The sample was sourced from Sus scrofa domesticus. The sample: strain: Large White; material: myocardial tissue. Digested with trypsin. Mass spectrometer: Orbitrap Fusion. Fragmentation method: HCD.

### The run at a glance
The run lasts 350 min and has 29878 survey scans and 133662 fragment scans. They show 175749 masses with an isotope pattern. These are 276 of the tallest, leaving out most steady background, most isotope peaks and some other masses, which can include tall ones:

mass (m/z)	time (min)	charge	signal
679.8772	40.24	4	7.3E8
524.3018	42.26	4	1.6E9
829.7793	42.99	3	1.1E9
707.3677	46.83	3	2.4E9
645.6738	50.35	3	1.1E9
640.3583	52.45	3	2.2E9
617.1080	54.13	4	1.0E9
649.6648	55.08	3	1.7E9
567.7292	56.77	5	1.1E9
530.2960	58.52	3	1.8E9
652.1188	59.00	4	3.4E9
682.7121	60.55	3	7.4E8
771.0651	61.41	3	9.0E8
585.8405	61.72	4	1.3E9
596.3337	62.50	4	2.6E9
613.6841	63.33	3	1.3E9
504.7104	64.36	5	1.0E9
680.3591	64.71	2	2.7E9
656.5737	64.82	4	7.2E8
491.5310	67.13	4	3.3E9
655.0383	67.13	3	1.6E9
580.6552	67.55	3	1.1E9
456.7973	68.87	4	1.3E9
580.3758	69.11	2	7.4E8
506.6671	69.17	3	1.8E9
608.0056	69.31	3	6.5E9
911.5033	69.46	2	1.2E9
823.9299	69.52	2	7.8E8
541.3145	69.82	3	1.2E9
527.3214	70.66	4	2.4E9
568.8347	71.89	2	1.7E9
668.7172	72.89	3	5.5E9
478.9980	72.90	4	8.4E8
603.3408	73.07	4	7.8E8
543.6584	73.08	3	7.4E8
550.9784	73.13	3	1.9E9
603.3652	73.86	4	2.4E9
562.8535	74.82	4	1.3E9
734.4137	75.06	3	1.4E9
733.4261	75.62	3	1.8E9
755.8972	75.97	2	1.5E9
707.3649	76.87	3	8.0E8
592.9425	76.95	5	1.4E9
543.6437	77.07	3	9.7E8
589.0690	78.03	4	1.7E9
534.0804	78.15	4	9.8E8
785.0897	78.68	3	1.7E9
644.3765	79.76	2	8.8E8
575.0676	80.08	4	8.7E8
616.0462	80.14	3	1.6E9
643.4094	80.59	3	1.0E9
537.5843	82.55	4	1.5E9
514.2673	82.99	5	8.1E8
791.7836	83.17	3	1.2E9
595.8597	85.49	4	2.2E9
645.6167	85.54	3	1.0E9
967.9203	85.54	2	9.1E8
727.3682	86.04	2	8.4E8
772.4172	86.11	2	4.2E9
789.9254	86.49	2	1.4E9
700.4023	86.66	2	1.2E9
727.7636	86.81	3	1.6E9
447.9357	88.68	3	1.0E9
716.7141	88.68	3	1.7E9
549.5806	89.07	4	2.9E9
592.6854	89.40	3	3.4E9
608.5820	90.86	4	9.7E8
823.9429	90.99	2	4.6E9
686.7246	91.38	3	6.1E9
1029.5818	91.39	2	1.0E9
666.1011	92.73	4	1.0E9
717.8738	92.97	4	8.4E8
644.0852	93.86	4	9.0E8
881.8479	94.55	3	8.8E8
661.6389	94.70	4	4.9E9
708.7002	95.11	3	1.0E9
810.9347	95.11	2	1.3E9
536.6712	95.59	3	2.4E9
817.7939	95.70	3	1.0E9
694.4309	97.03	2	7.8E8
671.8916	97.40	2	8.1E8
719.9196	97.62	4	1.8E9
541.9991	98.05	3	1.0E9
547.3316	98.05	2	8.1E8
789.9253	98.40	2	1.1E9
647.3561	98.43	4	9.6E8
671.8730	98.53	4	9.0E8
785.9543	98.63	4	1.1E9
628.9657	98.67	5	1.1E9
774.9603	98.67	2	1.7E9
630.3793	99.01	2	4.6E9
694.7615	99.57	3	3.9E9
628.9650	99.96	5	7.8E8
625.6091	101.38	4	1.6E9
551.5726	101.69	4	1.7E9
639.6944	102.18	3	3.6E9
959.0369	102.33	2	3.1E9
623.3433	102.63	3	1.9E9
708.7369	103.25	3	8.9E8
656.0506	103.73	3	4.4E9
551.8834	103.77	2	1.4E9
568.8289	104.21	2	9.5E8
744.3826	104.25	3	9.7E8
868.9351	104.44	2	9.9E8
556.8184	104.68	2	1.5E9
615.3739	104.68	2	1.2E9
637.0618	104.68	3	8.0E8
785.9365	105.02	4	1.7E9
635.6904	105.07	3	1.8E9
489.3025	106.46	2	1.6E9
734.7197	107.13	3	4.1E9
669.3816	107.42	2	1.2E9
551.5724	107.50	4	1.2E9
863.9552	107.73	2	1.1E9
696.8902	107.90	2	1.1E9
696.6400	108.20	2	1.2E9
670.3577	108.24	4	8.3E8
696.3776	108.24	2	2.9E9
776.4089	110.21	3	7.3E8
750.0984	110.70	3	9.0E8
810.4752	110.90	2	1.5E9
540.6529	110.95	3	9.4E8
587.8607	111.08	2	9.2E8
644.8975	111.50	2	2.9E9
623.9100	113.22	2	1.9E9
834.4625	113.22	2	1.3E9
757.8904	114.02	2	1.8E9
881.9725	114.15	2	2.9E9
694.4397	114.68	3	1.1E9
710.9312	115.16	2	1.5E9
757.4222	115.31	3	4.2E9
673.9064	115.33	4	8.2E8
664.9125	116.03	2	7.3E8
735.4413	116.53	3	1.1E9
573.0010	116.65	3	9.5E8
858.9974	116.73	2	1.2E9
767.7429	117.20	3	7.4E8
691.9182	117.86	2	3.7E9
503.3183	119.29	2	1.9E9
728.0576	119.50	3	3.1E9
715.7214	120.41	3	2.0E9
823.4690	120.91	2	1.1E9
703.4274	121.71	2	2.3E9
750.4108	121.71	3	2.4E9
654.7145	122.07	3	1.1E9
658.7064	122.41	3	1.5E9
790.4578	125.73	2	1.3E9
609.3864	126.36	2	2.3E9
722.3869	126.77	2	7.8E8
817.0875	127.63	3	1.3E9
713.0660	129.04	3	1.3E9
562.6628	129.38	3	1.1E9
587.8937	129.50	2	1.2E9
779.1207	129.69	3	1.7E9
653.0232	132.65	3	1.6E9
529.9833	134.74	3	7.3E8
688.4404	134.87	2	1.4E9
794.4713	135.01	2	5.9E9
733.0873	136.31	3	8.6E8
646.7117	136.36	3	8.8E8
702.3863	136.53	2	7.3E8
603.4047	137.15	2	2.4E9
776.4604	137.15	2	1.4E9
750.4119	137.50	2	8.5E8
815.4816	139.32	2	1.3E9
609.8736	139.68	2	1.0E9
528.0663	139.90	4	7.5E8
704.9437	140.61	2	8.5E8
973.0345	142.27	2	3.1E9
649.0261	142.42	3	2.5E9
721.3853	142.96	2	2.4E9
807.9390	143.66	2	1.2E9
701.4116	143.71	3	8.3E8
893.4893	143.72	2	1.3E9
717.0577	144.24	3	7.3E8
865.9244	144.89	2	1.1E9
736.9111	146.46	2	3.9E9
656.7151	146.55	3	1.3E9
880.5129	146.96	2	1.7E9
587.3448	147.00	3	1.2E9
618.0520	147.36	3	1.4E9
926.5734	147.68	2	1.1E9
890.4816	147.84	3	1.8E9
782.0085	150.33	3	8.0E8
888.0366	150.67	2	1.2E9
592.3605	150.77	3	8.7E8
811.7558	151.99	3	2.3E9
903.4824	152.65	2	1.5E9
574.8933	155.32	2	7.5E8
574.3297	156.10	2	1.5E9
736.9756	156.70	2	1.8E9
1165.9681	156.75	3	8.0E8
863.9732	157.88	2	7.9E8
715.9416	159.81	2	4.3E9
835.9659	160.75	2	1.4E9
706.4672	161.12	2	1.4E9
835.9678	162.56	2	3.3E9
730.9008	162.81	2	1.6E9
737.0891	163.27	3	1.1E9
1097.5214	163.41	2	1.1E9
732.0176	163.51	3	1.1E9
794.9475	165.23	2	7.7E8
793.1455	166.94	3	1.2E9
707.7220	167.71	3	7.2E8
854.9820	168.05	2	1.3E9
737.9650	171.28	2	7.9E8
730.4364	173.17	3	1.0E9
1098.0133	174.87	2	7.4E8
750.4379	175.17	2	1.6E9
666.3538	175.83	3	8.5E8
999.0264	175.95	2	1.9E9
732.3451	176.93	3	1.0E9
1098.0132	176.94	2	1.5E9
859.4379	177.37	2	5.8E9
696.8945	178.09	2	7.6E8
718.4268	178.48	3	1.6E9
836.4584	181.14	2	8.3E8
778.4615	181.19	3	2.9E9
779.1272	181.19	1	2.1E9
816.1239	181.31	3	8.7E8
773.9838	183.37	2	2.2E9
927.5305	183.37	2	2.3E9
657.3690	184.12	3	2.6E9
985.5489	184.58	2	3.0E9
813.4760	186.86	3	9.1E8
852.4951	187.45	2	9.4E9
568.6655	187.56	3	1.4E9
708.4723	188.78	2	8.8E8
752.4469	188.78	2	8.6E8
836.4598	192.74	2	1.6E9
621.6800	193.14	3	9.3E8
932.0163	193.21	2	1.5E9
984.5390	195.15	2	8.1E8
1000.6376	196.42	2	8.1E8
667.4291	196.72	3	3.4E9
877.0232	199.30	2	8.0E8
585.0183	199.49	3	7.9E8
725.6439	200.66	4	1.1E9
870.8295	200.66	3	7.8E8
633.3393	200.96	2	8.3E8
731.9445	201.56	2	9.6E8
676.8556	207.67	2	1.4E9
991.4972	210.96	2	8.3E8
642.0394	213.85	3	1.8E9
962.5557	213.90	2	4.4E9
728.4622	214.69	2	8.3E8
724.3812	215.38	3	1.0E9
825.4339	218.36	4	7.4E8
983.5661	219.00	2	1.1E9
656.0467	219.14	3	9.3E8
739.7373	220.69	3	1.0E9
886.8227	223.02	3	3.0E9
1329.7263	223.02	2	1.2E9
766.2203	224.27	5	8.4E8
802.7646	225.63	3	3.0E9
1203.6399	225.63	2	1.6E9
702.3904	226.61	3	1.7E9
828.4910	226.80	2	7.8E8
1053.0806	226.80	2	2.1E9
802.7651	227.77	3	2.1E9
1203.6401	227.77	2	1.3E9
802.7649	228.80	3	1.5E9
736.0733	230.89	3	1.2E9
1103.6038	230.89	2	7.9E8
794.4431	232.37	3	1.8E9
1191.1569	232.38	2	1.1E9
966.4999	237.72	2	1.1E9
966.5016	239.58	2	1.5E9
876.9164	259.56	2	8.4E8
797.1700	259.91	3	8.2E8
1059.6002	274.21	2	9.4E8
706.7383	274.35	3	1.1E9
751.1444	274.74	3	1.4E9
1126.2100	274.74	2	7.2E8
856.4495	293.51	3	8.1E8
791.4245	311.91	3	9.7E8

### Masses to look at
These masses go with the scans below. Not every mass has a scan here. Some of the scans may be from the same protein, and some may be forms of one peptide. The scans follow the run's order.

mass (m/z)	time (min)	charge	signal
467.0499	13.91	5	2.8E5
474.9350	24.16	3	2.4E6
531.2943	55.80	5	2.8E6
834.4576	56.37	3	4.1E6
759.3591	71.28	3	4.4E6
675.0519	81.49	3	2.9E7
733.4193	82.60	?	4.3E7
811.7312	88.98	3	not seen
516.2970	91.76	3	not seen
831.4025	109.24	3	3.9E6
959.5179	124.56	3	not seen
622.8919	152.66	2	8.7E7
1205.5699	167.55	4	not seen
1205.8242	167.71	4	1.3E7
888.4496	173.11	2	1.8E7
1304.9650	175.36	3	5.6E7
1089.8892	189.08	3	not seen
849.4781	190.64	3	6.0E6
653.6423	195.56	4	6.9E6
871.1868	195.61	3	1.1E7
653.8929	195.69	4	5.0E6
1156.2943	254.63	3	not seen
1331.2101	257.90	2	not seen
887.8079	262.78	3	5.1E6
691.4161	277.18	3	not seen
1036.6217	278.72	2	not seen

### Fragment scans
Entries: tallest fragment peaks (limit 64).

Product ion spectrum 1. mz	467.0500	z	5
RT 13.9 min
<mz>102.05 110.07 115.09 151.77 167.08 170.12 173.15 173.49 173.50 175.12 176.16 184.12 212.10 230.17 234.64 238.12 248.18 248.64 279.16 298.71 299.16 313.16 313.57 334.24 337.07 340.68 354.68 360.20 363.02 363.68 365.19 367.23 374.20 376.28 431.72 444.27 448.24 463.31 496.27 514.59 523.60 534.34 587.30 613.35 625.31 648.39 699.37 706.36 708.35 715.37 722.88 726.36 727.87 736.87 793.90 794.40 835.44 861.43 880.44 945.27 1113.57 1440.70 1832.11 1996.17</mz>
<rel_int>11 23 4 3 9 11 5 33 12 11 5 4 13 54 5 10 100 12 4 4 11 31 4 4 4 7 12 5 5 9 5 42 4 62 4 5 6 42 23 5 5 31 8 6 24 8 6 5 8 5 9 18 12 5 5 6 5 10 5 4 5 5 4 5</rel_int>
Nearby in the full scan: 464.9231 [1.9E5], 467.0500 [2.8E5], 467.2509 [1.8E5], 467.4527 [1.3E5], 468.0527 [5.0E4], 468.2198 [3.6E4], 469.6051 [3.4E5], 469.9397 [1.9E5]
Interpretation: [TMT6plex]-HEETPGHRPTTNPNASK[TMT6plex]
Estimated probability: 0.99
Protein: Cysteine and glycine-rich protein 1 (CSRP1, A0A8D0PXJ1)
Annotation: 376.28 -> y1+ | 463.31 -> y2+ | 534.34 -> y3+ | 648.39 -> y4+ | 367.23 -> b1+ | 184.12 -> b1++ | 496.27 -> b2+ | 248.64 -> b2++ | 625.31 -> b3+ | 313.16 -> b3++ | 726.36 -> b4+ | 363.68 -> b4++ | 880.44 -> b6+ | 587.30 -> b8++ | 736.87 -> b11++ | 793.90 -> b12++ | 708.35 -> b4-H2O+ | 354.68 -> b4-H2O++ | 431.72 -> b6-H2O++ | 727.87 -> b11-H2O++ | 212.10 -> internal NP | 448.24 -> internal PGHR | 102.05 -> imm E | 110.07 -> imm H | 230.17 -> intact tag | 794.40 -> b12++ iso1

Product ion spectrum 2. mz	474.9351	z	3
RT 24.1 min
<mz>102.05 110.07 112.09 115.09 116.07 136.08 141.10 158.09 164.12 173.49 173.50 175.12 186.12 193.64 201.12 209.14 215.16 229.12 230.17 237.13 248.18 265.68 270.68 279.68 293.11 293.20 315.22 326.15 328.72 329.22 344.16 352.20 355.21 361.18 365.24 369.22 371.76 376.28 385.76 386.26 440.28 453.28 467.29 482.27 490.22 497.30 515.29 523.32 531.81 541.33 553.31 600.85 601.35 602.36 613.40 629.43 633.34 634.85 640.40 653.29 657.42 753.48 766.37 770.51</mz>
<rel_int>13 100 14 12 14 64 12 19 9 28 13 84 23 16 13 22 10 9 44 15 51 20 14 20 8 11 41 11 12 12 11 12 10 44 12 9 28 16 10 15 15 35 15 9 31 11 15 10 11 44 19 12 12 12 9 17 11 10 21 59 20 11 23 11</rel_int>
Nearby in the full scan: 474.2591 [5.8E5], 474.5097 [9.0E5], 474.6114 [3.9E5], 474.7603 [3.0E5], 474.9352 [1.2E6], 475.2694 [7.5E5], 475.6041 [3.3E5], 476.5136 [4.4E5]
Interpretation: [TMT6plex]-RATVIYEGER
Estimated probability: 0.99
Protein: Beta-2-glycoprotein 1 (APOH, A0A8D1VIU0)
Annotation: 175.12 -> y1+ | 361.18 -> y3+ | 490.22 -> y4+ | 653.29 -> y5+ | 766.37 -> y6+ | 193.64 -> b1++ | 279.68 -> b3++ | 657.42 -> b4+ | 329.22 -> b4++ | 770.51 -> b5+ | 385.76 -> b5++ | 467.29 -> b6++ | 531.81 -> b7++ | 158.09 -> y1-NH3+ | 344.16 -> y3-NH3+ | 440.28 -> b2-NH3+ | 541.33 -> b3-NH3+ | 270.68 -> b3-H2O++ | 640.40 -> b4-NH3+ | 753.48 -> b5-NH3+ | 629.43 -> a4+ | 201.12 -> internal TV | 293.11 -> internal YE | 102.05 -> imm E | 112.09 -> imm R-NH3 | 136.08 -> imm Y | 230.17 -> intact tag

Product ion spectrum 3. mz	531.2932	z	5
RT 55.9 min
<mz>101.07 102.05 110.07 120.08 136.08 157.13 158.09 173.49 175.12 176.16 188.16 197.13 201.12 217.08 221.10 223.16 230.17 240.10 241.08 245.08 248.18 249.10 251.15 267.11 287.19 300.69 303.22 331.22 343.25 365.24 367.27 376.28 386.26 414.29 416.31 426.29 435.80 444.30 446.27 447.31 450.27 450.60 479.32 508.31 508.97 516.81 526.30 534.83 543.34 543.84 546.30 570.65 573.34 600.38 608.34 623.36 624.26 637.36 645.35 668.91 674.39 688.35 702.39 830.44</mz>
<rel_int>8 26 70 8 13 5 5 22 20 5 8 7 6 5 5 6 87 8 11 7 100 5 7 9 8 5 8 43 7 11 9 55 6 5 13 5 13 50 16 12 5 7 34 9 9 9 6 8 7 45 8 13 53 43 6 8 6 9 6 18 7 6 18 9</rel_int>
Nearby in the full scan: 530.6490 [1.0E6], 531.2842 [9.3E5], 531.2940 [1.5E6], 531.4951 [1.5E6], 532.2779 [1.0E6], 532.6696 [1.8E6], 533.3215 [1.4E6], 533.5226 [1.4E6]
Interpretation: [TMT6plex]-TIEEQLDEEHLESHK[TMT6plex]K[TMT6plex]
Estimated probability: 0.99
Protein: PALM2-AKAP2 fusion (PALM2AKAP2, A0A8D0S1X6)
Annotation: 376.28 -> y1+ | 367.27 -> y2++ | 435.80 -> y3++ | 479.32 -> y4++ | 543.84 -> y5++ | 600.38 -> y6++ | 668.91 -> y7++ | 446.27 -> y7+++ | 570.65 -> y10+++ | 608.34 -> y11+++ | 331.22 -> b1+ | 444.30 -> b2+ | 573.34 -> b3+ | 702.39 -> b4+ | 830.44 -> b5+ | 534.83 -> y5-H2O++ | 426.29 -> b2-H2O+ | 303.22 -> a1+ | 416.31 -> a2+ | 674.39 -> a4+ | 217.08 -> internal ES | 223.16 -> internal HL-CO | 245.08 -> internal DE | 249.10 -> internal EH-H2O | 251.15 -> internal HL | 267.11 -> internal EH | 101.07 -> imm Q | 102.05 -> imm E | 110.07 -> imm H | 230.17 -> intact tag

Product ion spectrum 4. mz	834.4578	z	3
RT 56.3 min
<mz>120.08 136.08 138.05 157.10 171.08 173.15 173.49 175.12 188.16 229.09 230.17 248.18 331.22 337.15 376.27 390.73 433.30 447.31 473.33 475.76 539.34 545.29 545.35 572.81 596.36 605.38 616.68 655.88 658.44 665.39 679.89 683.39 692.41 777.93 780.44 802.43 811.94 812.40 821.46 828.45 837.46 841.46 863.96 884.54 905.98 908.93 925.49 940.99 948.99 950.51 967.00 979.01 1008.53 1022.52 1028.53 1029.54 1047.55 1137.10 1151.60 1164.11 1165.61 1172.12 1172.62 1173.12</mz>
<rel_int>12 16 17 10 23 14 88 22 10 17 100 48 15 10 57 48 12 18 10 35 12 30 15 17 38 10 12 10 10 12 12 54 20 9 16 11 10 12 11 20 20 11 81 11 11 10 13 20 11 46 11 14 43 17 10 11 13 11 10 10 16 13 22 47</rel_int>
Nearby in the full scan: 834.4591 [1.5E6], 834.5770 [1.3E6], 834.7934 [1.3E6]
Interpretation: [TMT6plex]-TLTISRPASSGGPPEESSAAK[TMT6plex]
Estimated probability: 0.99
Protein: PALM2-AKAP2 fusion (PALM2AKAP2, A0A8D0S1X6)
Annotation: 376.27 -> y1+ | 447.31 -> y2+ | 605.38 -> y4+ | 692.41 -> y5+ | 821.46 -> y6+ | 1047.55 -> y8+ | 572.81 -> y9++ | 979.01 -> y18++ | 1029.54 -> y19++ | 331.22 -> b1+ | 545.35 -> b3+ | 658.44 -> b4+ | 948.99 -> b17++ | 884.54 -> b6-NH3+ | 828.45 -> parent-H2O+++ | 230.17 -> intact tag

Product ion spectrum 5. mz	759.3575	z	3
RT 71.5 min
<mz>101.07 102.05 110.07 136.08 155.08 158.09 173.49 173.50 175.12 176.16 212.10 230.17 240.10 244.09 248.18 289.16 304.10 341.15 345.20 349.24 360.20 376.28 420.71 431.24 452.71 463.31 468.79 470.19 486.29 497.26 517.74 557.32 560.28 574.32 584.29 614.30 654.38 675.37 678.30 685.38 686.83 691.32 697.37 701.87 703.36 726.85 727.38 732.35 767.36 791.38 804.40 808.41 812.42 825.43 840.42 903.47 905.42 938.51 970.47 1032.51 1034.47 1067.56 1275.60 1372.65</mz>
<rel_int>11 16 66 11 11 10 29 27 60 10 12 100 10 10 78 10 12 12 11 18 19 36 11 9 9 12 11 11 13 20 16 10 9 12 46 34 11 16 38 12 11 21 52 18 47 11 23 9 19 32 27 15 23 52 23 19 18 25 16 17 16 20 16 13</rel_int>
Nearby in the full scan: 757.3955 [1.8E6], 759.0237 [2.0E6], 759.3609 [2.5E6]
Interpretation: [TMT6plex]-FM[Oxidation]NEHPGGEEVLMEQAGR
Estimated probability: 0.99
Protein: Cytochrome b5 (A0A4X1SFP3)
Annotation: 175.12 -> y1+ | 431.24 -> y4+ | 560.28 -> y5+ | 691.32 -> y6+ | 804.40 -> y7+ | 903.47 -> y8+ | 1032.51 -> y9+ | 1275.60 -> y12+ | 1372.65 -> y13+ | 686.83 -> y13++ | 767.36 -> b4+ | 452.71 -> b5++ | 158.09 -> y1-NH3+ | 574.32 -> b3-CH4SO+ | 703.36 -> b4-CH4SO+ | 840.42 -> b5-CH4SO+ | 678.30 -> b10-H2O++ | 349.24 -> a1+ | 212.10 -> internal PGG | 244.09 -> internal GGE | 341.15 -> internal PGGE | 470.19 -> internal PGGEE | 101.07 -> imm Q | 102.05 -> imm E | 110.07 -> imm H | 230.17 -> intact tag
Likely co-fragmented peptide: [TMT6plex]-M[Oxidation]EGDLNEM[Oxidation]EIQLNHANR, 3+, precursor 759.02. Ions: 289.16 -> y2+ | 360.20 -> y3+ | 497.26 -> y4+ | 791.38 -> b5+ | 905.42 -> b6+ | 1034.47 -> b7+

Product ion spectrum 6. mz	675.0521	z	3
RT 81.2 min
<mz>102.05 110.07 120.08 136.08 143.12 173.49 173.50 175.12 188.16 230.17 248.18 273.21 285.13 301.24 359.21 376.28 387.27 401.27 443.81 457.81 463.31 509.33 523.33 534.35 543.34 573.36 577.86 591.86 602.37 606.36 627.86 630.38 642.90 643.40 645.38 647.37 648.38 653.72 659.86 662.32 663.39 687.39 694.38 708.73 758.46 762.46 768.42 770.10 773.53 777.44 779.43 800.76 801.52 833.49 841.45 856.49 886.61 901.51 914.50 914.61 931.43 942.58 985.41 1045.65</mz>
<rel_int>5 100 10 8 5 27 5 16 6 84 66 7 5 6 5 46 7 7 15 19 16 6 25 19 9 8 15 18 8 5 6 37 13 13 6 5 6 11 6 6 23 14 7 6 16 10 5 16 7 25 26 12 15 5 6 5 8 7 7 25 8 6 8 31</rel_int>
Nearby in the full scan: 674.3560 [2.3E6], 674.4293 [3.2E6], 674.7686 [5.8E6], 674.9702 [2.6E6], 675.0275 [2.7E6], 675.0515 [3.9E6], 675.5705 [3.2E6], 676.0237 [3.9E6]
Interpretation: unidentified

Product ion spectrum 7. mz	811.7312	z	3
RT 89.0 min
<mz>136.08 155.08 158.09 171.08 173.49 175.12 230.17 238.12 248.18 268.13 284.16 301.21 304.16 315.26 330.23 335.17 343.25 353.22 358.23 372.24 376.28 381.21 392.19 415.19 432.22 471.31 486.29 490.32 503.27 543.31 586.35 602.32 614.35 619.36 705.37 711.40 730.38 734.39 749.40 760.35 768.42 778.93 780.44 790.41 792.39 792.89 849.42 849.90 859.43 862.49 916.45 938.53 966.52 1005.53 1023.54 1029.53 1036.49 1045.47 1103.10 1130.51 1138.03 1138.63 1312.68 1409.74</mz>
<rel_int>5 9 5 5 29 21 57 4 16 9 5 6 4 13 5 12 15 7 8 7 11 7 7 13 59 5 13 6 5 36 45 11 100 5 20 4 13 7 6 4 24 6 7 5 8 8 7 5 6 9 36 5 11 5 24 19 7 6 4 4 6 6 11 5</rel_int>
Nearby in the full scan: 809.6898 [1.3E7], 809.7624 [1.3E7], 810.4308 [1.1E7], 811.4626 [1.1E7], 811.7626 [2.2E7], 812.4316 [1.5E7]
Interpretation: [TMT6plex]-LFEDDENEK[TMT6plex]EQYC[Carbamidomethyl]VR isolated at M+1
Estimated probability: 0.80
Protein: PALM2-AKAP2 fusion (PALM2AKAP2, A0A8D0S1X6), if the peptide is right
Annotation: 175.12 -> y1+ | 792.39 -> y10++ | 849.90 -> y11++ | 1045.47 -> y14++ | 343.25 -> b1+ | 490.32 -> b2+ | 619.36 -> b3+ | 734.39 -> b4+ | 849.42 -> b5+ | 158.09 -> y1-NH3+ | 315.26 -> a1+ | 136.08 -> imm Y | 230.17 -> intact tag | 792.89 -> y10++ iso1

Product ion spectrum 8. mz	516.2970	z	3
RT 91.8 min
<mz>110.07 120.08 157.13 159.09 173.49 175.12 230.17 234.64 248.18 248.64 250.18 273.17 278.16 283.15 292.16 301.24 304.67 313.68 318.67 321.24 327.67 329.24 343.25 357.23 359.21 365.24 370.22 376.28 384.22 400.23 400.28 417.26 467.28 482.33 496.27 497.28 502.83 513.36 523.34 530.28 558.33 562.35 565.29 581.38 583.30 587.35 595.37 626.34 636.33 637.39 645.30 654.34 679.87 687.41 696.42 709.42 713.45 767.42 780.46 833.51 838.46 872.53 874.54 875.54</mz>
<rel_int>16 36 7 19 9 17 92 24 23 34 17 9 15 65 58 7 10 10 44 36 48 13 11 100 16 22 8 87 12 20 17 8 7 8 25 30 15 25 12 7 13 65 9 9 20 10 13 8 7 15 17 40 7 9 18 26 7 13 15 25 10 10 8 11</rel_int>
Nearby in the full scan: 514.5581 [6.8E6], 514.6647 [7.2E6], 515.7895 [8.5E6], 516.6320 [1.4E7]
Interpretation: [TMT6plex]-EHSALAFWK[TMT6plex]
Estimated probability: 0.99
Protein: Beta-2-glycoprotein 1 (APOH, A0A8D1VIU0)
Annotation: 376.28 -> y1+ | 562.35 -> y2+ | 709.42 -> y3+ | 780.46 -> y4+ | 359.21 -> b1+ | 496.27 -> b2+ | 248.64 -> b2++ | 583.30 -> b3+ | 292.16 -> b3++ | 654.34 -> b4+ | 327.67 -> b4++ | 767.42 -> b5+ | 384.22 -> b5++ | 838.46 -> b6+ | 273.17 -> y2-NH3++ | 565.29 -> b3-H2O+ | 283.15 -> b3-H2O++ | 636.33 -> b4-H2O+ | 318.67 -> b4-H2O++ | 626.34 -> a4+ | 110.07 -> imm H | 120.08 -> imm F | 159.09 -> imm W | 230.17 -> intact tag

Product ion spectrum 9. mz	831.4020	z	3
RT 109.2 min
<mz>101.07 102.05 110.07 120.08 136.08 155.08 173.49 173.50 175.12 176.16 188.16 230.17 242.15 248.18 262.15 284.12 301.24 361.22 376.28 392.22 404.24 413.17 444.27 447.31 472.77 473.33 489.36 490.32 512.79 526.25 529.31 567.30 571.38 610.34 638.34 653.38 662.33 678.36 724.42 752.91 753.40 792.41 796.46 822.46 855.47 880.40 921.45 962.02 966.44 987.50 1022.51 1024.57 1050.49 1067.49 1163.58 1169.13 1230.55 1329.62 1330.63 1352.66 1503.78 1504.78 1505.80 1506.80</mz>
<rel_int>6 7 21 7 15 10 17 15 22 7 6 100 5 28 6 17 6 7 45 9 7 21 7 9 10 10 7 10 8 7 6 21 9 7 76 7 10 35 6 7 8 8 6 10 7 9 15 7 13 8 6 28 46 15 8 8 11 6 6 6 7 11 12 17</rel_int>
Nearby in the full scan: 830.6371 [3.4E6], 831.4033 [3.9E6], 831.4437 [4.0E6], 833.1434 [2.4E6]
Interpretation: [TMT6plex]-SSYAPGEEIVYTC[Carbamidomethyl]QPGYVSR
Estimated probability: 0.99
Protein: Beta-2-glycoprotein 1 (APOH, A0A8D1VIU0)
Annotation: 175.12 -> y1+ | 262.15 -> y2+ | 361.22 -> y3+ | 678.36 -> y6+ | 966.44 -> y8+ | 1067.49 -> y9+ | 1230.55 -> y10+ | 1329.62 -> y11+ | 404.24 -> b2+ | 567.30 -> b3+ | 638.34 -> b4+ | 792.41 -> b6+ | 921.45 -> b7+ | 1050.49 -> b8+ | 1163.58 -> b9+ | 610.34 -> a4+ | 284.12 -> internal PGE | 413.17 -> internal PGEE | 526.25 -> internal PGEEI | 101.07 -> imm Q | 102.05 -> imm E | 136.08 -> imm Y | 230.17 -> intact tag | 1330.63 -> y11+ iso1

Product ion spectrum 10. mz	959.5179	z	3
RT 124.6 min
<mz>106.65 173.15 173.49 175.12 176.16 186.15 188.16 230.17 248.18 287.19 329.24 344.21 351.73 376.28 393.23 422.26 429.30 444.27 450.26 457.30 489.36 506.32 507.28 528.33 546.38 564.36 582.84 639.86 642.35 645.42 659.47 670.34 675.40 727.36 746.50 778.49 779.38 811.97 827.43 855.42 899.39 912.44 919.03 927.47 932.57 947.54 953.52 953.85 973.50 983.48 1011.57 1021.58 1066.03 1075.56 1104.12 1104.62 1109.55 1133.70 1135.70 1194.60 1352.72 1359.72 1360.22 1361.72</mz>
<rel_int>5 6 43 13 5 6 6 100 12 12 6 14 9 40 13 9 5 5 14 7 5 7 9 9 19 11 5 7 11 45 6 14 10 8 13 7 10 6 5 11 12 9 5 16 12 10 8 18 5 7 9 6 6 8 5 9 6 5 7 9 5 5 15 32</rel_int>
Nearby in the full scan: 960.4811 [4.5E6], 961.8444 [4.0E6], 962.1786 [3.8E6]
Interpretation: [TMT6plex]-GYGYGQGAGTLSMDK[TMT6plex]GESLGIK[TMT6plex]
Estimated probability: 0.99
Protein: Cysteine and glycine-rich protein 1 (CSRP1, A0A8D0PXJ1)
Annotation: 376.28 -> y1+ | 489.36 -> y2+ | 546.38 -> y3+ | 659.47 -> y4+ | 746.50 -> y5+ | 932.57 -> y7+ | 645.42 -> y8++ | 811.97 -> y11++ | 919.03 -> y13++ | 947.54 -> y14++ | 1011.57 -> y16++ | 1104.12 -> y18++ | 287.19 -> b1+ | 450.26 -> b2+ | 507.28 -> b3+ | 670.34 -> b4+ | 727.36 -> b5+ | 855.42 -> b6+ | 912.44 -> b7+ | 983.48 -> b8+ | 1066.03 -> b17++ | 1109.55 -> b18++ | 1194.60 -> b20++ | 422.26 -> a2+ | 642.35 -> a4+ | 827.43 -> a6+ | 953.52 -> parent-H2O+++ | 953.85 -> parent-NH3+++ | 230.17 -> intact tag | 1104.62 -> y18++ iso1

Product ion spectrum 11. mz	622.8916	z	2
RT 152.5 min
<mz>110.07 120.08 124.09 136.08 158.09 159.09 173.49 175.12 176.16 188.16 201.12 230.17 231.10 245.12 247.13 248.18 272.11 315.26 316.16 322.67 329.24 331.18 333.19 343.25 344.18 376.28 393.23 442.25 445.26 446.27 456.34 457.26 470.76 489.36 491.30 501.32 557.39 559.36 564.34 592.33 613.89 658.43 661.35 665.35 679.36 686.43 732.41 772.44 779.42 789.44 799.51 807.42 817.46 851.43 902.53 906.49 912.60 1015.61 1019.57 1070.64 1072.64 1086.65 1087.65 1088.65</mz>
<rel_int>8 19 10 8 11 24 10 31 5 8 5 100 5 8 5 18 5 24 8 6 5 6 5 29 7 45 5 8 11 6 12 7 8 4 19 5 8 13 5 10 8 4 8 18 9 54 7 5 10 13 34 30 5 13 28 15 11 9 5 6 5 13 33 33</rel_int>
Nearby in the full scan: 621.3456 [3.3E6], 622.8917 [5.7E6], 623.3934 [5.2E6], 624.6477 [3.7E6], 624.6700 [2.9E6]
Interpretation: [TMT6plex]-ILTEIIASR
Estimated probability: 0.99
Protein: Annexin (ANXA5, A0A8D0QF74)
Annotation: 175.12 -> y1+ | 333.19 -> y3+ | 446.27 -> y4+ | 559.36 -> y5+ | 789.44 -> y7+ | 902.53 -> y8+ | 343.25 -> b1+ | 456.34 -> b2+ | 557.39 -> b3+ | 686.43 -> b4+ | 799.51 -> b5+ | 912.60 -> b6+ | 158.09 -> y1-NH3+ | 245.12 -> y2-NH3+ | 316.16 -> y3-NH3+ | 315.26 -> a1+ | 658.43 -> a4+ | 613.89 -> parent-H2O++ | 344.18 -> internal LTE | 457.26 -> internal LTEI | 230.17 -> intact tag

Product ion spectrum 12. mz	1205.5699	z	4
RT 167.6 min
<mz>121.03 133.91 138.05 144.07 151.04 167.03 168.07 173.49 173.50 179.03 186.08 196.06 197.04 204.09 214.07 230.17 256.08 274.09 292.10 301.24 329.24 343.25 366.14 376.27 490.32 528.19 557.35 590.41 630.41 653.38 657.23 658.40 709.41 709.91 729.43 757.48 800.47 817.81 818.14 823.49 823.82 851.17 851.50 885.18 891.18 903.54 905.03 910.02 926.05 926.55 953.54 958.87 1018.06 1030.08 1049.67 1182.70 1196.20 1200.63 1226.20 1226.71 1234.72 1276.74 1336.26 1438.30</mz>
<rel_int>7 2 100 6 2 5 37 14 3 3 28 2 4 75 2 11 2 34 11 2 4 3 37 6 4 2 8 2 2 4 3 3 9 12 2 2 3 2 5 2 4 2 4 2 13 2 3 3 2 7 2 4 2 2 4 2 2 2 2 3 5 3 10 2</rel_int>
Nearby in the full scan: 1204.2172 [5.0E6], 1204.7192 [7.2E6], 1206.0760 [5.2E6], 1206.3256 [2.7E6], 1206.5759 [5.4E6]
Interpretation: [TMT6plex]-LSVYK[TMT6plex]PLAGNNSLYGGK[TMT6plex] plus an N-glycan near 2351 Da; its composition is open
Estimated probability: 0.90
Protein: Beta-2-glycoprotein 1 (APOH, A0A8D1VIU0)
Annotation: 376.27 -> y1+ | 490.32 -> y3+ | 653.38 -> y4+ | 709.41 -> y16+++ | 343.25 -> b1+ | 1049.67 -> b5+ | 630.41 -> b7++ | 138.05 -> HexNAc fragment | 144.07 -> HexNAc fragment | 168.07 -> HexNAc-2H2O | 186.08 -> HexNAc-H2O | 204.09 -> HexNAc | 366.14 -> HexHexNAc | 528.19 -> Hex2HexNAc | 823.49 -> Y0+++ | 891.18 -> Y1+++ | 958.87 -> Y2+++ | 1234.72 -> Y0++ | 1336.26 -> Y1++ | 230.17 -> intact tag | 823.82 -> Y0+++ iso1

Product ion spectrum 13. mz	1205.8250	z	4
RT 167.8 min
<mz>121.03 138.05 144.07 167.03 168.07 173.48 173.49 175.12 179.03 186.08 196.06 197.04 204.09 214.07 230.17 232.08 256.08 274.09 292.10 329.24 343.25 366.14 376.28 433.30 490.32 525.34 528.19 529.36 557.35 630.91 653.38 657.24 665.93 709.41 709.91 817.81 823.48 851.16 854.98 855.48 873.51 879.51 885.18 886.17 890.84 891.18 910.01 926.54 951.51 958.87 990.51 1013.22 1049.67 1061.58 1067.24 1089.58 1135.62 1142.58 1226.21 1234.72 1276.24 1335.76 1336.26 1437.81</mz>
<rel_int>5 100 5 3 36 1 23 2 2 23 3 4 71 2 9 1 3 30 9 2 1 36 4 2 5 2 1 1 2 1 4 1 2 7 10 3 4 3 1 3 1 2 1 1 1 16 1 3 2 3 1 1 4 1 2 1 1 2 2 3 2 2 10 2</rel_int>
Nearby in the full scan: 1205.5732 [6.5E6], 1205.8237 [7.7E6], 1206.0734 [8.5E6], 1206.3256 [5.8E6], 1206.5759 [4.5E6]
Interpretation: [TMT6plex]-LSVYK[TMT6plex]PLAGNNSLYGGK[TMT6plex] plus an N-glycan near 2352 Da; its composition is open
Estimated probability: 0.90
Protein: Beta-2-glycoprotein 1 (APOH, A0A8D1VIU0)
Annotation: 376.28 -> y1+ | 433.30 -> y2+ | 490.32 -> y3+ | 653.38 -> y4+ | 709.41 -> y16+++ | 343.25 -> b1+ | 529.36 -> b3+ | 1049.67 -> b5+ | 525.34 -> b5++ | 665.93 -> b8++ | 138.05 -> HexNAc fragment | 144.07 -> HexNAc fragment | 168.07 -> HexNAc-2H2O | 186.08 -> HexNAc-H2O | 204.09 -> HexNAc | 274.09 -> NeuAc-H2O | 292.10 -> NeuAc | 366.14 -> HexHexNAc | 528.19 -> Hex2HexNAc | 657.24 -> HexHexNAcNeuAc | 823.48 -> Y0+++ | 891.18 -> Y1+++ | 958.87 -> Y2+++ | 1234.72 -> Y0++ | 1336.26 -> Y1++ | 1437.81 -> Y2++ | 230.17 -> intact tag

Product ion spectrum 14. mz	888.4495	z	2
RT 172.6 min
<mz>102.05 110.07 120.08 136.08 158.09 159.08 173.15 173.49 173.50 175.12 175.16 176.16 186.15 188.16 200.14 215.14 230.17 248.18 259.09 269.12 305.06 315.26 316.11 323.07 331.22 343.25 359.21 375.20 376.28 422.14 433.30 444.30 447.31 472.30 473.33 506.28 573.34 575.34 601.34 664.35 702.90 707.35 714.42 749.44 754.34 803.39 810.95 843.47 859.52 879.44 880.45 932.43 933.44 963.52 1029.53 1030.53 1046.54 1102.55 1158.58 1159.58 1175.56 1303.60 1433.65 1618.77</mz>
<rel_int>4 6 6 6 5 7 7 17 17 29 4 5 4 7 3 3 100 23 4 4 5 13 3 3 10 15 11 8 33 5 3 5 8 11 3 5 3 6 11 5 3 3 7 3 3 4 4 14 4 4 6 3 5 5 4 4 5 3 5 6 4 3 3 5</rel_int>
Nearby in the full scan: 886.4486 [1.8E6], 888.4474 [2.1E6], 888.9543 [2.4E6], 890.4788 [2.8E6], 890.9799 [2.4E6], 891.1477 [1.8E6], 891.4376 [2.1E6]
Interpretation: TLSMIEEEIRAAQER
Estimated probability: 0.35
Alternative assignments: [TMT6plex]-LLSGEDVGQDEGATR (0.05)
Another sequence also explains some of the peaks.
Protein: PALM2-AKAP2 fusion (PALM2AKAP2, A0A8D0S1X6), if the peptide is right
Annotation, assuming the first: 175.12 -> y1+ | 843.47 -> y7+ | 215.14 -> b2+ | 933.44 -> b8+ | 158.09 -> y1-NH3+ | 879.44 -> parent-H2O++ | 102.05 -> imm E

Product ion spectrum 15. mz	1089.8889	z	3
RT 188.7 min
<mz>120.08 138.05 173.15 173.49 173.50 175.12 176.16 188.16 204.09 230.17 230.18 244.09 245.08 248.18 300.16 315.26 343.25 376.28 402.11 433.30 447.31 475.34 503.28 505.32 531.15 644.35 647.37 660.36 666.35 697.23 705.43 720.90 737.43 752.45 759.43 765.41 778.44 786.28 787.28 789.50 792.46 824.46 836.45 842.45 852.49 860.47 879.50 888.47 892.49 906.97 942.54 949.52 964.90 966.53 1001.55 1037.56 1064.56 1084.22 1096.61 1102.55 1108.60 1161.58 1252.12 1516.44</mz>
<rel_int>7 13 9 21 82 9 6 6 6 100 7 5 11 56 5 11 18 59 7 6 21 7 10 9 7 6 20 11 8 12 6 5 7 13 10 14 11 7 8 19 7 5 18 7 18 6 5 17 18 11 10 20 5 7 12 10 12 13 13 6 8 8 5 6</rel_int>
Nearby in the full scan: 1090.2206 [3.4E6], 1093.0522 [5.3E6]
Interpretation: unknown

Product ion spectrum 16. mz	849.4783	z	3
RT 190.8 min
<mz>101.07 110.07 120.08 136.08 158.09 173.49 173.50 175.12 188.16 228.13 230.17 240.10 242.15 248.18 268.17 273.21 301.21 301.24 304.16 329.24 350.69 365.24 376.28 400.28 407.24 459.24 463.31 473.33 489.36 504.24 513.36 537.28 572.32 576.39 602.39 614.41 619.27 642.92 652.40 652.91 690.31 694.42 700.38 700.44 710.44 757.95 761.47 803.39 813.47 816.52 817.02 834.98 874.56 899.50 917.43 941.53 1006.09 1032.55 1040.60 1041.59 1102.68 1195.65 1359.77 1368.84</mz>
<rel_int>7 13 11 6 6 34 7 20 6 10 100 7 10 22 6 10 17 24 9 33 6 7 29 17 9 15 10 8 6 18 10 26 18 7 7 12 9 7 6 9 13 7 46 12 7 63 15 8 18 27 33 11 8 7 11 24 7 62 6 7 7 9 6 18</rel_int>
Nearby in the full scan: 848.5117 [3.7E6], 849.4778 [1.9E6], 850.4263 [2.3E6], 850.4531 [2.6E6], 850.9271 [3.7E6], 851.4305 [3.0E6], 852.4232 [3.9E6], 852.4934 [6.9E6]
Interpretation: [TMT6plex]-AVLTVVK[TMT6plex]DDDPGILDQFSR
Estimated probability: 0.99
Protein: PALM2-AKAP2 fusion (PALM2AKAP2, A0A8D0S1X6)
Annotation: 175.12 -> y1+ | 537.28 -> y4+ | 1032.55 -> y9+ | 301.21 -> b1+ | 400.28 -> b2+ | 513.36 -> b3+ | 614.41 -> b4+ | 642.92 -> b8++ | 700.44 -> b9++ | 757.95 -> b10++ | 834.98 -> b12++ | 158.09 -> y1-NH3+ | 273.21 -> a1+ | 268.17 -> internal PGI | 504.24 -> internal LDQF | 101.07 -> imm Q | 120.08 -> imm F | 230.17 -> intact tag
Likely co-fragmented peptide: [TMT6plex]-VPAVNILGQLSK[TMT6plex], 2+, precursor 849.04. Ions: 376.28 -> y1+ | 463.31 -> y2+ | 576.39 -> y3+ | 710.44 -> b5+ | 761.47 -> y5+ | 874.56 -> y6+ | 1368.84 -> y11+

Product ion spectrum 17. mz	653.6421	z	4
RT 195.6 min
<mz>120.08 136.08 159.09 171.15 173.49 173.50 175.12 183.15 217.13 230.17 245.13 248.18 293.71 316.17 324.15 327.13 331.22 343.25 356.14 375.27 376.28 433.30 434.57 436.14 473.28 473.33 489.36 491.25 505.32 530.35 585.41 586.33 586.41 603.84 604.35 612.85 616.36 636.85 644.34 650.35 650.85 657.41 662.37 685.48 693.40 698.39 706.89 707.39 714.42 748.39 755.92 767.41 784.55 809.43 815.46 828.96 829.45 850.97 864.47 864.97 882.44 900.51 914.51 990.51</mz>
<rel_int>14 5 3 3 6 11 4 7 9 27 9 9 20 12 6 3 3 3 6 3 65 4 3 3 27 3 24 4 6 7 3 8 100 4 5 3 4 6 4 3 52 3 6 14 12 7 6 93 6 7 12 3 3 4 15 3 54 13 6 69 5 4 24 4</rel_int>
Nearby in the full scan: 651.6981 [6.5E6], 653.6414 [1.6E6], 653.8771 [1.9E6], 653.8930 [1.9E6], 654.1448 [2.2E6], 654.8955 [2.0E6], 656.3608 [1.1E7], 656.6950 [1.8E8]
Interpretation: [TMT6plex]-TC[Carbamidomethyl]PK[TMT6plex]PEELPFAVVVPLK[TMT6plex]
Estimated probability: 0.99
Protein: Beta-2-glycoprotein 1 (APOH, A0A8D1VIU0)
Annotation: 376.28 -> y1+ | 489.36 -> y2+ | 586.41 -> y3+ | 293.71 -> y3++ | 685.48 -> y4+ | 784.55 -> y5+ | 331.22 -> b1+ | 491.25 -> b2+ | 473.28 -> b4++ | 586.33 -> b6++ | 650.85 -> b7++ | 707.39 -> b8++ | 755.92 -> b9++ | 829.45 -> b10++ | 864.97 -> b11++ | 914.51 -> b12++ | 698.39 -> b8-H2O++ | 217.13 -> internal PF-CO | 245.13 -> internal PF | 316.17 -> internal PFA | 356.14 -> internal PEE | 120.08 -> imm F | 230.17 -> intact tag

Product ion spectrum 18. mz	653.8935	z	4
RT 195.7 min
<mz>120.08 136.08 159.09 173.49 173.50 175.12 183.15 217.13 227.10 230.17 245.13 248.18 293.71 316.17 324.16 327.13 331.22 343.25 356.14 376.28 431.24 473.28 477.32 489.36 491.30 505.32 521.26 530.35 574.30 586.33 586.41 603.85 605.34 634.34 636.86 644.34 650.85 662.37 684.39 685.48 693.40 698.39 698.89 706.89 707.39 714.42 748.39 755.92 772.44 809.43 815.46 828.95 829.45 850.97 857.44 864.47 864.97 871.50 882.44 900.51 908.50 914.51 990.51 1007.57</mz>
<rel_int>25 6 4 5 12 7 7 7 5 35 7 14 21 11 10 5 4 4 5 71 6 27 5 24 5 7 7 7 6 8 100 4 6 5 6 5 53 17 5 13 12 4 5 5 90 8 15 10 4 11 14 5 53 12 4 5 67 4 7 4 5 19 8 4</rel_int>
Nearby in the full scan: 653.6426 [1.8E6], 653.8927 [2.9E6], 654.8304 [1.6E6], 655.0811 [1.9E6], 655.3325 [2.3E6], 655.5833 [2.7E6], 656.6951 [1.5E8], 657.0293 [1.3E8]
Interpretation: [TMT6plex]-TC[Carbamidomethyl]PK[TMT6plex]PEELPFAVVVPLK[TMT6plex] isolated at M+1
Estimated probability: 0.99
Protein: Beta-2-glycoprotein 1 (APOH, A0A8D1VIU0)
Annotation: 376.28 -> y1+ | 489.36 -> y2+ | 586.41 -> y3+ | 293.71 -> y3++ | 685.48 -> y4+ | 331.22 -> b1+ | 473.28 -> b4++ | 586.33 -> b6++ | 650.85 -> b7++ | 707.39 -> b8++ | 755.92 -> b9++ | 829.45 -> b10++ | 864.97 -> b11++ | 914.51 -> b12++ | 698.39 -> b8-H2O++ | 217.13 -> internal PF-CO | 227.10 -> internal PE | 245.13 -> internal PF | 316.17 -> internal PFA | 356.14 -> internal PEE | 120.08 -> imm F | 230.17 -> intact tag | 698.89 -> b8-H2O++ iso1

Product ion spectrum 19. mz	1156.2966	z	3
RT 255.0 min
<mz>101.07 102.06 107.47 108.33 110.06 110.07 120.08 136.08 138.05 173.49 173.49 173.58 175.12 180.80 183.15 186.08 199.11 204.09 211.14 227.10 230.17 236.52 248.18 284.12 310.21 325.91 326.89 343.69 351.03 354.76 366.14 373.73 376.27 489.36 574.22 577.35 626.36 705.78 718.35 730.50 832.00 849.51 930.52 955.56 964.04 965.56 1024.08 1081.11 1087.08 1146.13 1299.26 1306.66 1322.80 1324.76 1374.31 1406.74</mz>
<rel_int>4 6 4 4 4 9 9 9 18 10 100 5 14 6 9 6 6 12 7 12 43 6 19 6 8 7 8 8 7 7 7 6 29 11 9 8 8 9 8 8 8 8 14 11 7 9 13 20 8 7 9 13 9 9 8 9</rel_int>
Interpretation: no confident match

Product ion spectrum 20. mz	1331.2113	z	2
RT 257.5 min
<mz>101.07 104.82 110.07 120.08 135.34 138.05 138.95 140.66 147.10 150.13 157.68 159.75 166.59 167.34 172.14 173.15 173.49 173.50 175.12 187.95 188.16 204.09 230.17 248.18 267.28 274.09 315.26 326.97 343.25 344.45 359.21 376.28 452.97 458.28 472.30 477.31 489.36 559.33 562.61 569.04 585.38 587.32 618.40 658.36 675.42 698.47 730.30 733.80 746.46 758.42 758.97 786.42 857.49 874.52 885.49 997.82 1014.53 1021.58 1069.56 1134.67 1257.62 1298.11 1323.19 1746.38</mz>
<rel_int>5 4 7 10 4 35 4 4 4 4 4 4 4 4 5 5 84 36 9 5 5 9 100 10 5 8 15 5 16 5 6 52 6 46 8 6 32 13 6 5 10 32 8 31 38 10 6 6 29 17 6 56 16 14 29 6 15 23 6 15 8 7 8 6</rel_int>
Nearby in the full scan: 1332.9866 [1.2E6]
Interpretation: [TMT6plex]-IDEAQVEQDAQALFQAGELK[TMT6plex]
Estimated probability: 0.99
Protein: Annexin (ANXA5, A0A8D0QF74)
Annotation: 376.28 -> y1+ | 489.36 -> y2+ | 618.40 -> y3+ | 675.42 -> y4+ | 746.46 -> y5+ | 874.52 -> y6+ | 1021.58 -> y7+ | 1134.67 -> y8+ | 343.25 -> b1+ | 458.28 -> b2+ | 587.32 -> b3+ | 658.36 -> b4+ | 786.42 -> b5+ | 885.49 -> b6+ | 1014.53 -> b7+ | 1257.62 -> b9+ | 857.49 -> y6-NH3+ | 315.26 -> a1+ | 559.33 -> a3+ | 758.42 -> a5+ | 101.07 -> imm Q | 120.08 -> imm F | 230.17 -> intact tag

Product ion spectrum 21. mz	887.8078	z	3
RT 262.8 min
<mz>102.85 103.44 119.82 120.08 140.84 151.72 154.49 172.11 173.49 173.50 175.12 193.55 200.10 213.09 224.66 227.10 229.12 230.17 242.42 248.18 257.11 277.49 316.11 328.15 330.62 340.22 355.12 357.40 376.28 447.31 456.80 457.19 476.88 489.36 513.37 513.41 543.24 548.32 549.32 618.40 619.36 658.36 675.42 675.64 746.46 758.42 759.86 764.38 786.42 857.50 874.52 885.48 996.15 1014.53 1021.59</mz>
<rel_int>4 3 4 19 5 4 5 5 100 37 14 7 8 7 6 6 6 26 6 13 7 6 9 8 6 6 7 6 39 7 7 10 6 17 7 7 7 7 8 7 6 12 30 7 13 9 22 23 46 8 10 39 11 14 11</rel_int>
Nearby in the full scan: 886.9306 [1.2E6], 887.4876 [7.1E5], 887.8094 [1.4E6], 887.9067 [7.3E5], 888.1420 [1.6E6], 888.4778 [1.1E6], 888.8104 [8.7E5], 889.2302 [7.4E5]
The same neutral mass as scan 20, at another charge, but 5 min later. Recurring here: that scan's b7+, y1+, y2+, y3+, y4+, y5+, y6+ and y7+.
Interpretation: [TMT6plex]-IDEAQVEQDAQALFQAGELK[TMT6plex]
Estimated probability: 0.99
Protein: Annexin (ANXA5, A0A8D0QF74)
Annotation: 376.28 -> y1+ | 489.36 -> y2+ | 618.40 -> y3+ | 675.42 -> y4+ | 746.46 -> y5+ | 874.52 -> y6+ | 1021.59 -> y7+ | 658.36 -> b4+ | 786.42 -> b5+ | 885.48 -> b6+ | 1014.53 -> b7+ | 758.42 -> a5+ | 316.11 -> internal DEA | 120.08 -> imm F | 230.17 -> intact tag

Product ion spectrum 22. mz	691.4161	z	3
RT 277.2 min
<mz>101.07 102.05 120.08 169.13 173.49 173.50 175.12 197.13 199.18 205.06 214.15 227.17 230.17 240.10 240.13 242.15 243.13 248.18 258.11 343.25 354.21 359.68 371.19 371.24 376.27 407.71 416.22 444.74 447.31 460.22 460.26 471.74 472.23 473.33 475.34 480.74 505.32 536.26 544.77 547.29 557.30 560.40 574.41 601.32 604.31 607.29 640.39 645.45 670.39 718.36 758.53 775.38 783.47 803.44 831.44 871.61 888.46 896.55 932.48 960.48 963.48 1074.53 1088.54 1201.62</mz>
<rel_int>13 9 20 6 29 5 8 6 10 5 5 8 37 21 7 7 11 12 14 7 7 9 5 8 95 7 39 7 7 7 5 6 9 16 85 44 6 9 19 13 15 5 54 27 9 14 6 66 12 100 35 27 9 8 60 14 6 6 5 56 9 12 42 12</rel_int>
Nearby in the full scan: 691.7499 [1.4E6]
Interpretation: [TMT6plex]-ETSGNLEQLLLAVVK[TMT6plex]
Estimated probability: 0.99
Protein: Annexin (ANXA5, A0A8D0QF74)
Annotation: 376.27 -> y1+ | 475.34 -> y2+ | 574.41 -> y3+ | 645.45 -> y4+ | 758.53 -> y5+ | 871.61 -> y6+ | 460.26 -> b2+ | 547.29 -> b3+ | 604.31 -> b4+ | 718.36 -> b5+ | 831.44 -> b6+ | 960.48 -> b7+ | 1088.54 -> b8+ | 1201.62 -> b9+ | 803.44 -> a6+ | 932.48 -> a7+ | 199.18 -> internal LL-CO | 214.15 -> internal QL-CO | 227.17 -> internal LL | 240.10 -> internal EQ-H2O | 242.15 -> internal QL | 243.13 -> internal LE | 258.11 -> internal EQ | 371.19 -> internal LEQ | 101.07 -> imm Q | 102.05 -> imm E | 230.17 -> intact tag

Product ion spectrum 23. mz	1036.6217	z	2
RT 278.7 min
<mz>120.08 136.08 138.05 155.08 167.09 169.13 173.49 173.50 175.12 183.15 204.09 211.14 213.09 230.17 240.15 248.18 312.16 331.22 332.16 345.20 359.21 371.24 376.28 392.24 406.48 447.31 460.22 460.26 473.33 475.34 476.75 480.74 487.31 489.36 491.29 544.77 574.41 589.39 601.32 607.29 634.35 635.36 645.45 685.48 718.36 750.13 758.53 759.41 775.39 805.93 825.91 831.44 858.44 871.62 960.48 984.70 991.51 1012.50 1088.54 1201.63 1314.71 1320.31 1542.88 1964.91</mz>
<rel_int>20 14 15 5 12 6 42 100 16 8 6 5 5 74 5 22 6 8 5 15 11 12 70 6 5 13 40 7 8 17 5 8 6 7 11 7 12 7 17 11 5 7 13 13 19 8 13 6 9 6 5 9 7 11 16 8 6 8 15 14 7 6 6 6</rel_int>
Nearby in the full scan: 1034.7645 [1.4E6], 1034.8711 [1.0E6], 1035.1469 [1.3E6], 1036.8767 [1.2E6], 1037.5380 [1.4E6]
The same neutral mass as scan 22, at another charge, but 2 min later. Recurring here: scan 22's b8+, b9+, y1+, y2+, y3+, y4+, y5+ and y6+.
Interpretation: [TMT6plex]-ETSGNLEQLLLAVVK[TMT6plex]
Estimated probability: 0.99
Protein: Annexin (ANXA5, A0A8D0QF74)
Annotation: 376.28 -> y1+ | 475.34 -> y2+ | 574.41 -> y3+ | 645.45 -> y4+ | 758.53 -> y5+ | 871.62 -> y6+ | 984.70 -> y7+ | 359.21 -> b1+ | 460.26 -> b2+ | 718.36 -> b5+ | 831.44 -> b6+ | 960.48 -> b7+ | 1088.54 -> b8+ | 1201.63 -> b9+ | 1314.71 -> b10+ | 331.22 -> a1+ | 230.17 -> intact tag

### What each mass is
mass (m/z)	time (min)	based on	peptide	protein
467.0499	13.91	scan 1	[TMT6plex]-HEETPGHRPTTNPNASK[TMT6plex]	CSRP1
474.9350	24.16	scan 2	[TMT6plex]-RATVIYEGER	APOH
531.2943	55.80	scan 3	[TMT6plex]-TIEEQLDEEHLESHK[TMT6plex]K[TMT6plex]	PALM2AKAP2
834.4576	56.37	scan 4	[TMT6plex]-TLTISRPASSGGPPEESSAAK[TMT6plex]	PALM2AKAP2
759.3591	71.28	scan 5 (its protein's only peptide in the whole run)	[TMT6plex]-FM[Oxidation]NEHPGGEEVLMEQAGR	Cytochrome b5 (A0A4X1SFP3) (rests on one peptide)
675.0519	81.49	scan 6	unlabelled	-
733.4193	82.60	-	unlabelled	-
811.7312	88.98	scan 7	[TMT6plex]-LFEDDENEK[TMT6plex]EQYC[Carbamidomethyl]VR isolated at M+1 (uncertain)	PALM2AKAP2, if the peptide is right
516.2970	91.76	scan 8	[TMT6plex]-EHSALAFWK[TMT6plex]	APOH
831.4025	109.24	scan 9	[TMT6plex]-SSYAPGEEIVYTC[Carbamidomethyl]QPGYVSR	APOH
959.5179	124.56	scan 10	[TMT6plex]-GYGYGQGAGTLSMDK[TMT6plex]GESLGIK[TMT6plex]	CSRP1
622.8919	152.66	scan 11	[TMT6plex]-ILTEIIASR	ANXA5
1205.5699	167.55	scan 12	[TMT6plex]-LSVYK[TMT6plex]PLAGNNSLYGGK[TMT6plex] carrying about 2351 Da of N-glycan of unsettled composition	APOH
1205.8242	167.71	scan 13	[TMT6plex]-LSVYK[TMT6plex]PLAGNNSLYGGK[TMT6plex] plus an N-glycan near 2352 Da; its composition is open	APOH
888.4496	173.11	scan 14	TLSMIEEEIRAAQER (only a guess)	PALM2AKAP2, if the peptide is right
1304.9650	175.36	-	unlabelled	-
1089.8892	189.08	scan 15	unlabelled	-
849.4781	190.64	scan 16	[TMT6plex]-AVLTVVK[TMT6plex]DDDPGILDQFSR	PALM2AKAP2
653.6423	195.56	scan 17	[TMT6plex]-TC[Carbamidomethyl]PK[TMT6plex]PEELPFAVVVPLK[TMT6plex]	APOH
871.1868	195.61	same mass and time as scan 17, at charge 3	[TMT6plex]-TC[Carbamidomethyl]PK[TMT6plex]PEELPFAVVVPLK[TMT6plex]	APOH
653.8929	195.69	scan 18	[TMT6plex]-TC[Carbamidomethyl]PK[TMT6plex]PEELPFAVVVPLK[TMT6plex] isolated at M+1	APOH
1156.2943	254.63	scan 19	unlabelled	-
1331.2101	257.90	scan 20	[TMT6plex]-IDEAQVEQDAQALFQAGELK[TMT6plex]	ANXA5
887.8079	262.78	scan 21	[TMT6plex]-IDEAQVEQDAQALFQAGELK[TMT6plex]	ANXA5
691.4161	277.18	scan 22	[TMT6plex]-ETSGNLEQLLLAVVK[TMT6plex]	ANXA5
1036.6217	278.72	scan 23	[TMT6plex]-ETSGNLEQLLLAVVK[TMT6plex]	ANXA5

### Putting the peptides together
- Scans 1 and 10: 2 peptides of Cysteine and glycine-rich protein 1 (CSRP1, A0A8D0PXJ1). These scans cover residues 224-262 of its 347 residues.
- Scans 2, 8, 9, 12, 13, 17 and 18: 5 peptides of Beta-2-glycoprotein 1 (APOH, A0A8D1VIU0). These scans cover residues 22-58, 153-169, 270-279 and 328-336 of its 345 residues.
- Scans 3, 4 and 16: 3 peptides of PALM2-AKAP2 fusion (PALM2AKAP2, A0A8D0S1X6). These scans cover residues 714-729, 834-854 and 910-928 of its 1343 residues. Scans 7 and 14 may belong here too.
- Scans 11, 20, 21, 22 and 23: 3 peptides of Annexin (ANXA5, A0A8D0QF74). These scans cover residues 109-117, 167-186 and 228-242 of its 321 residues.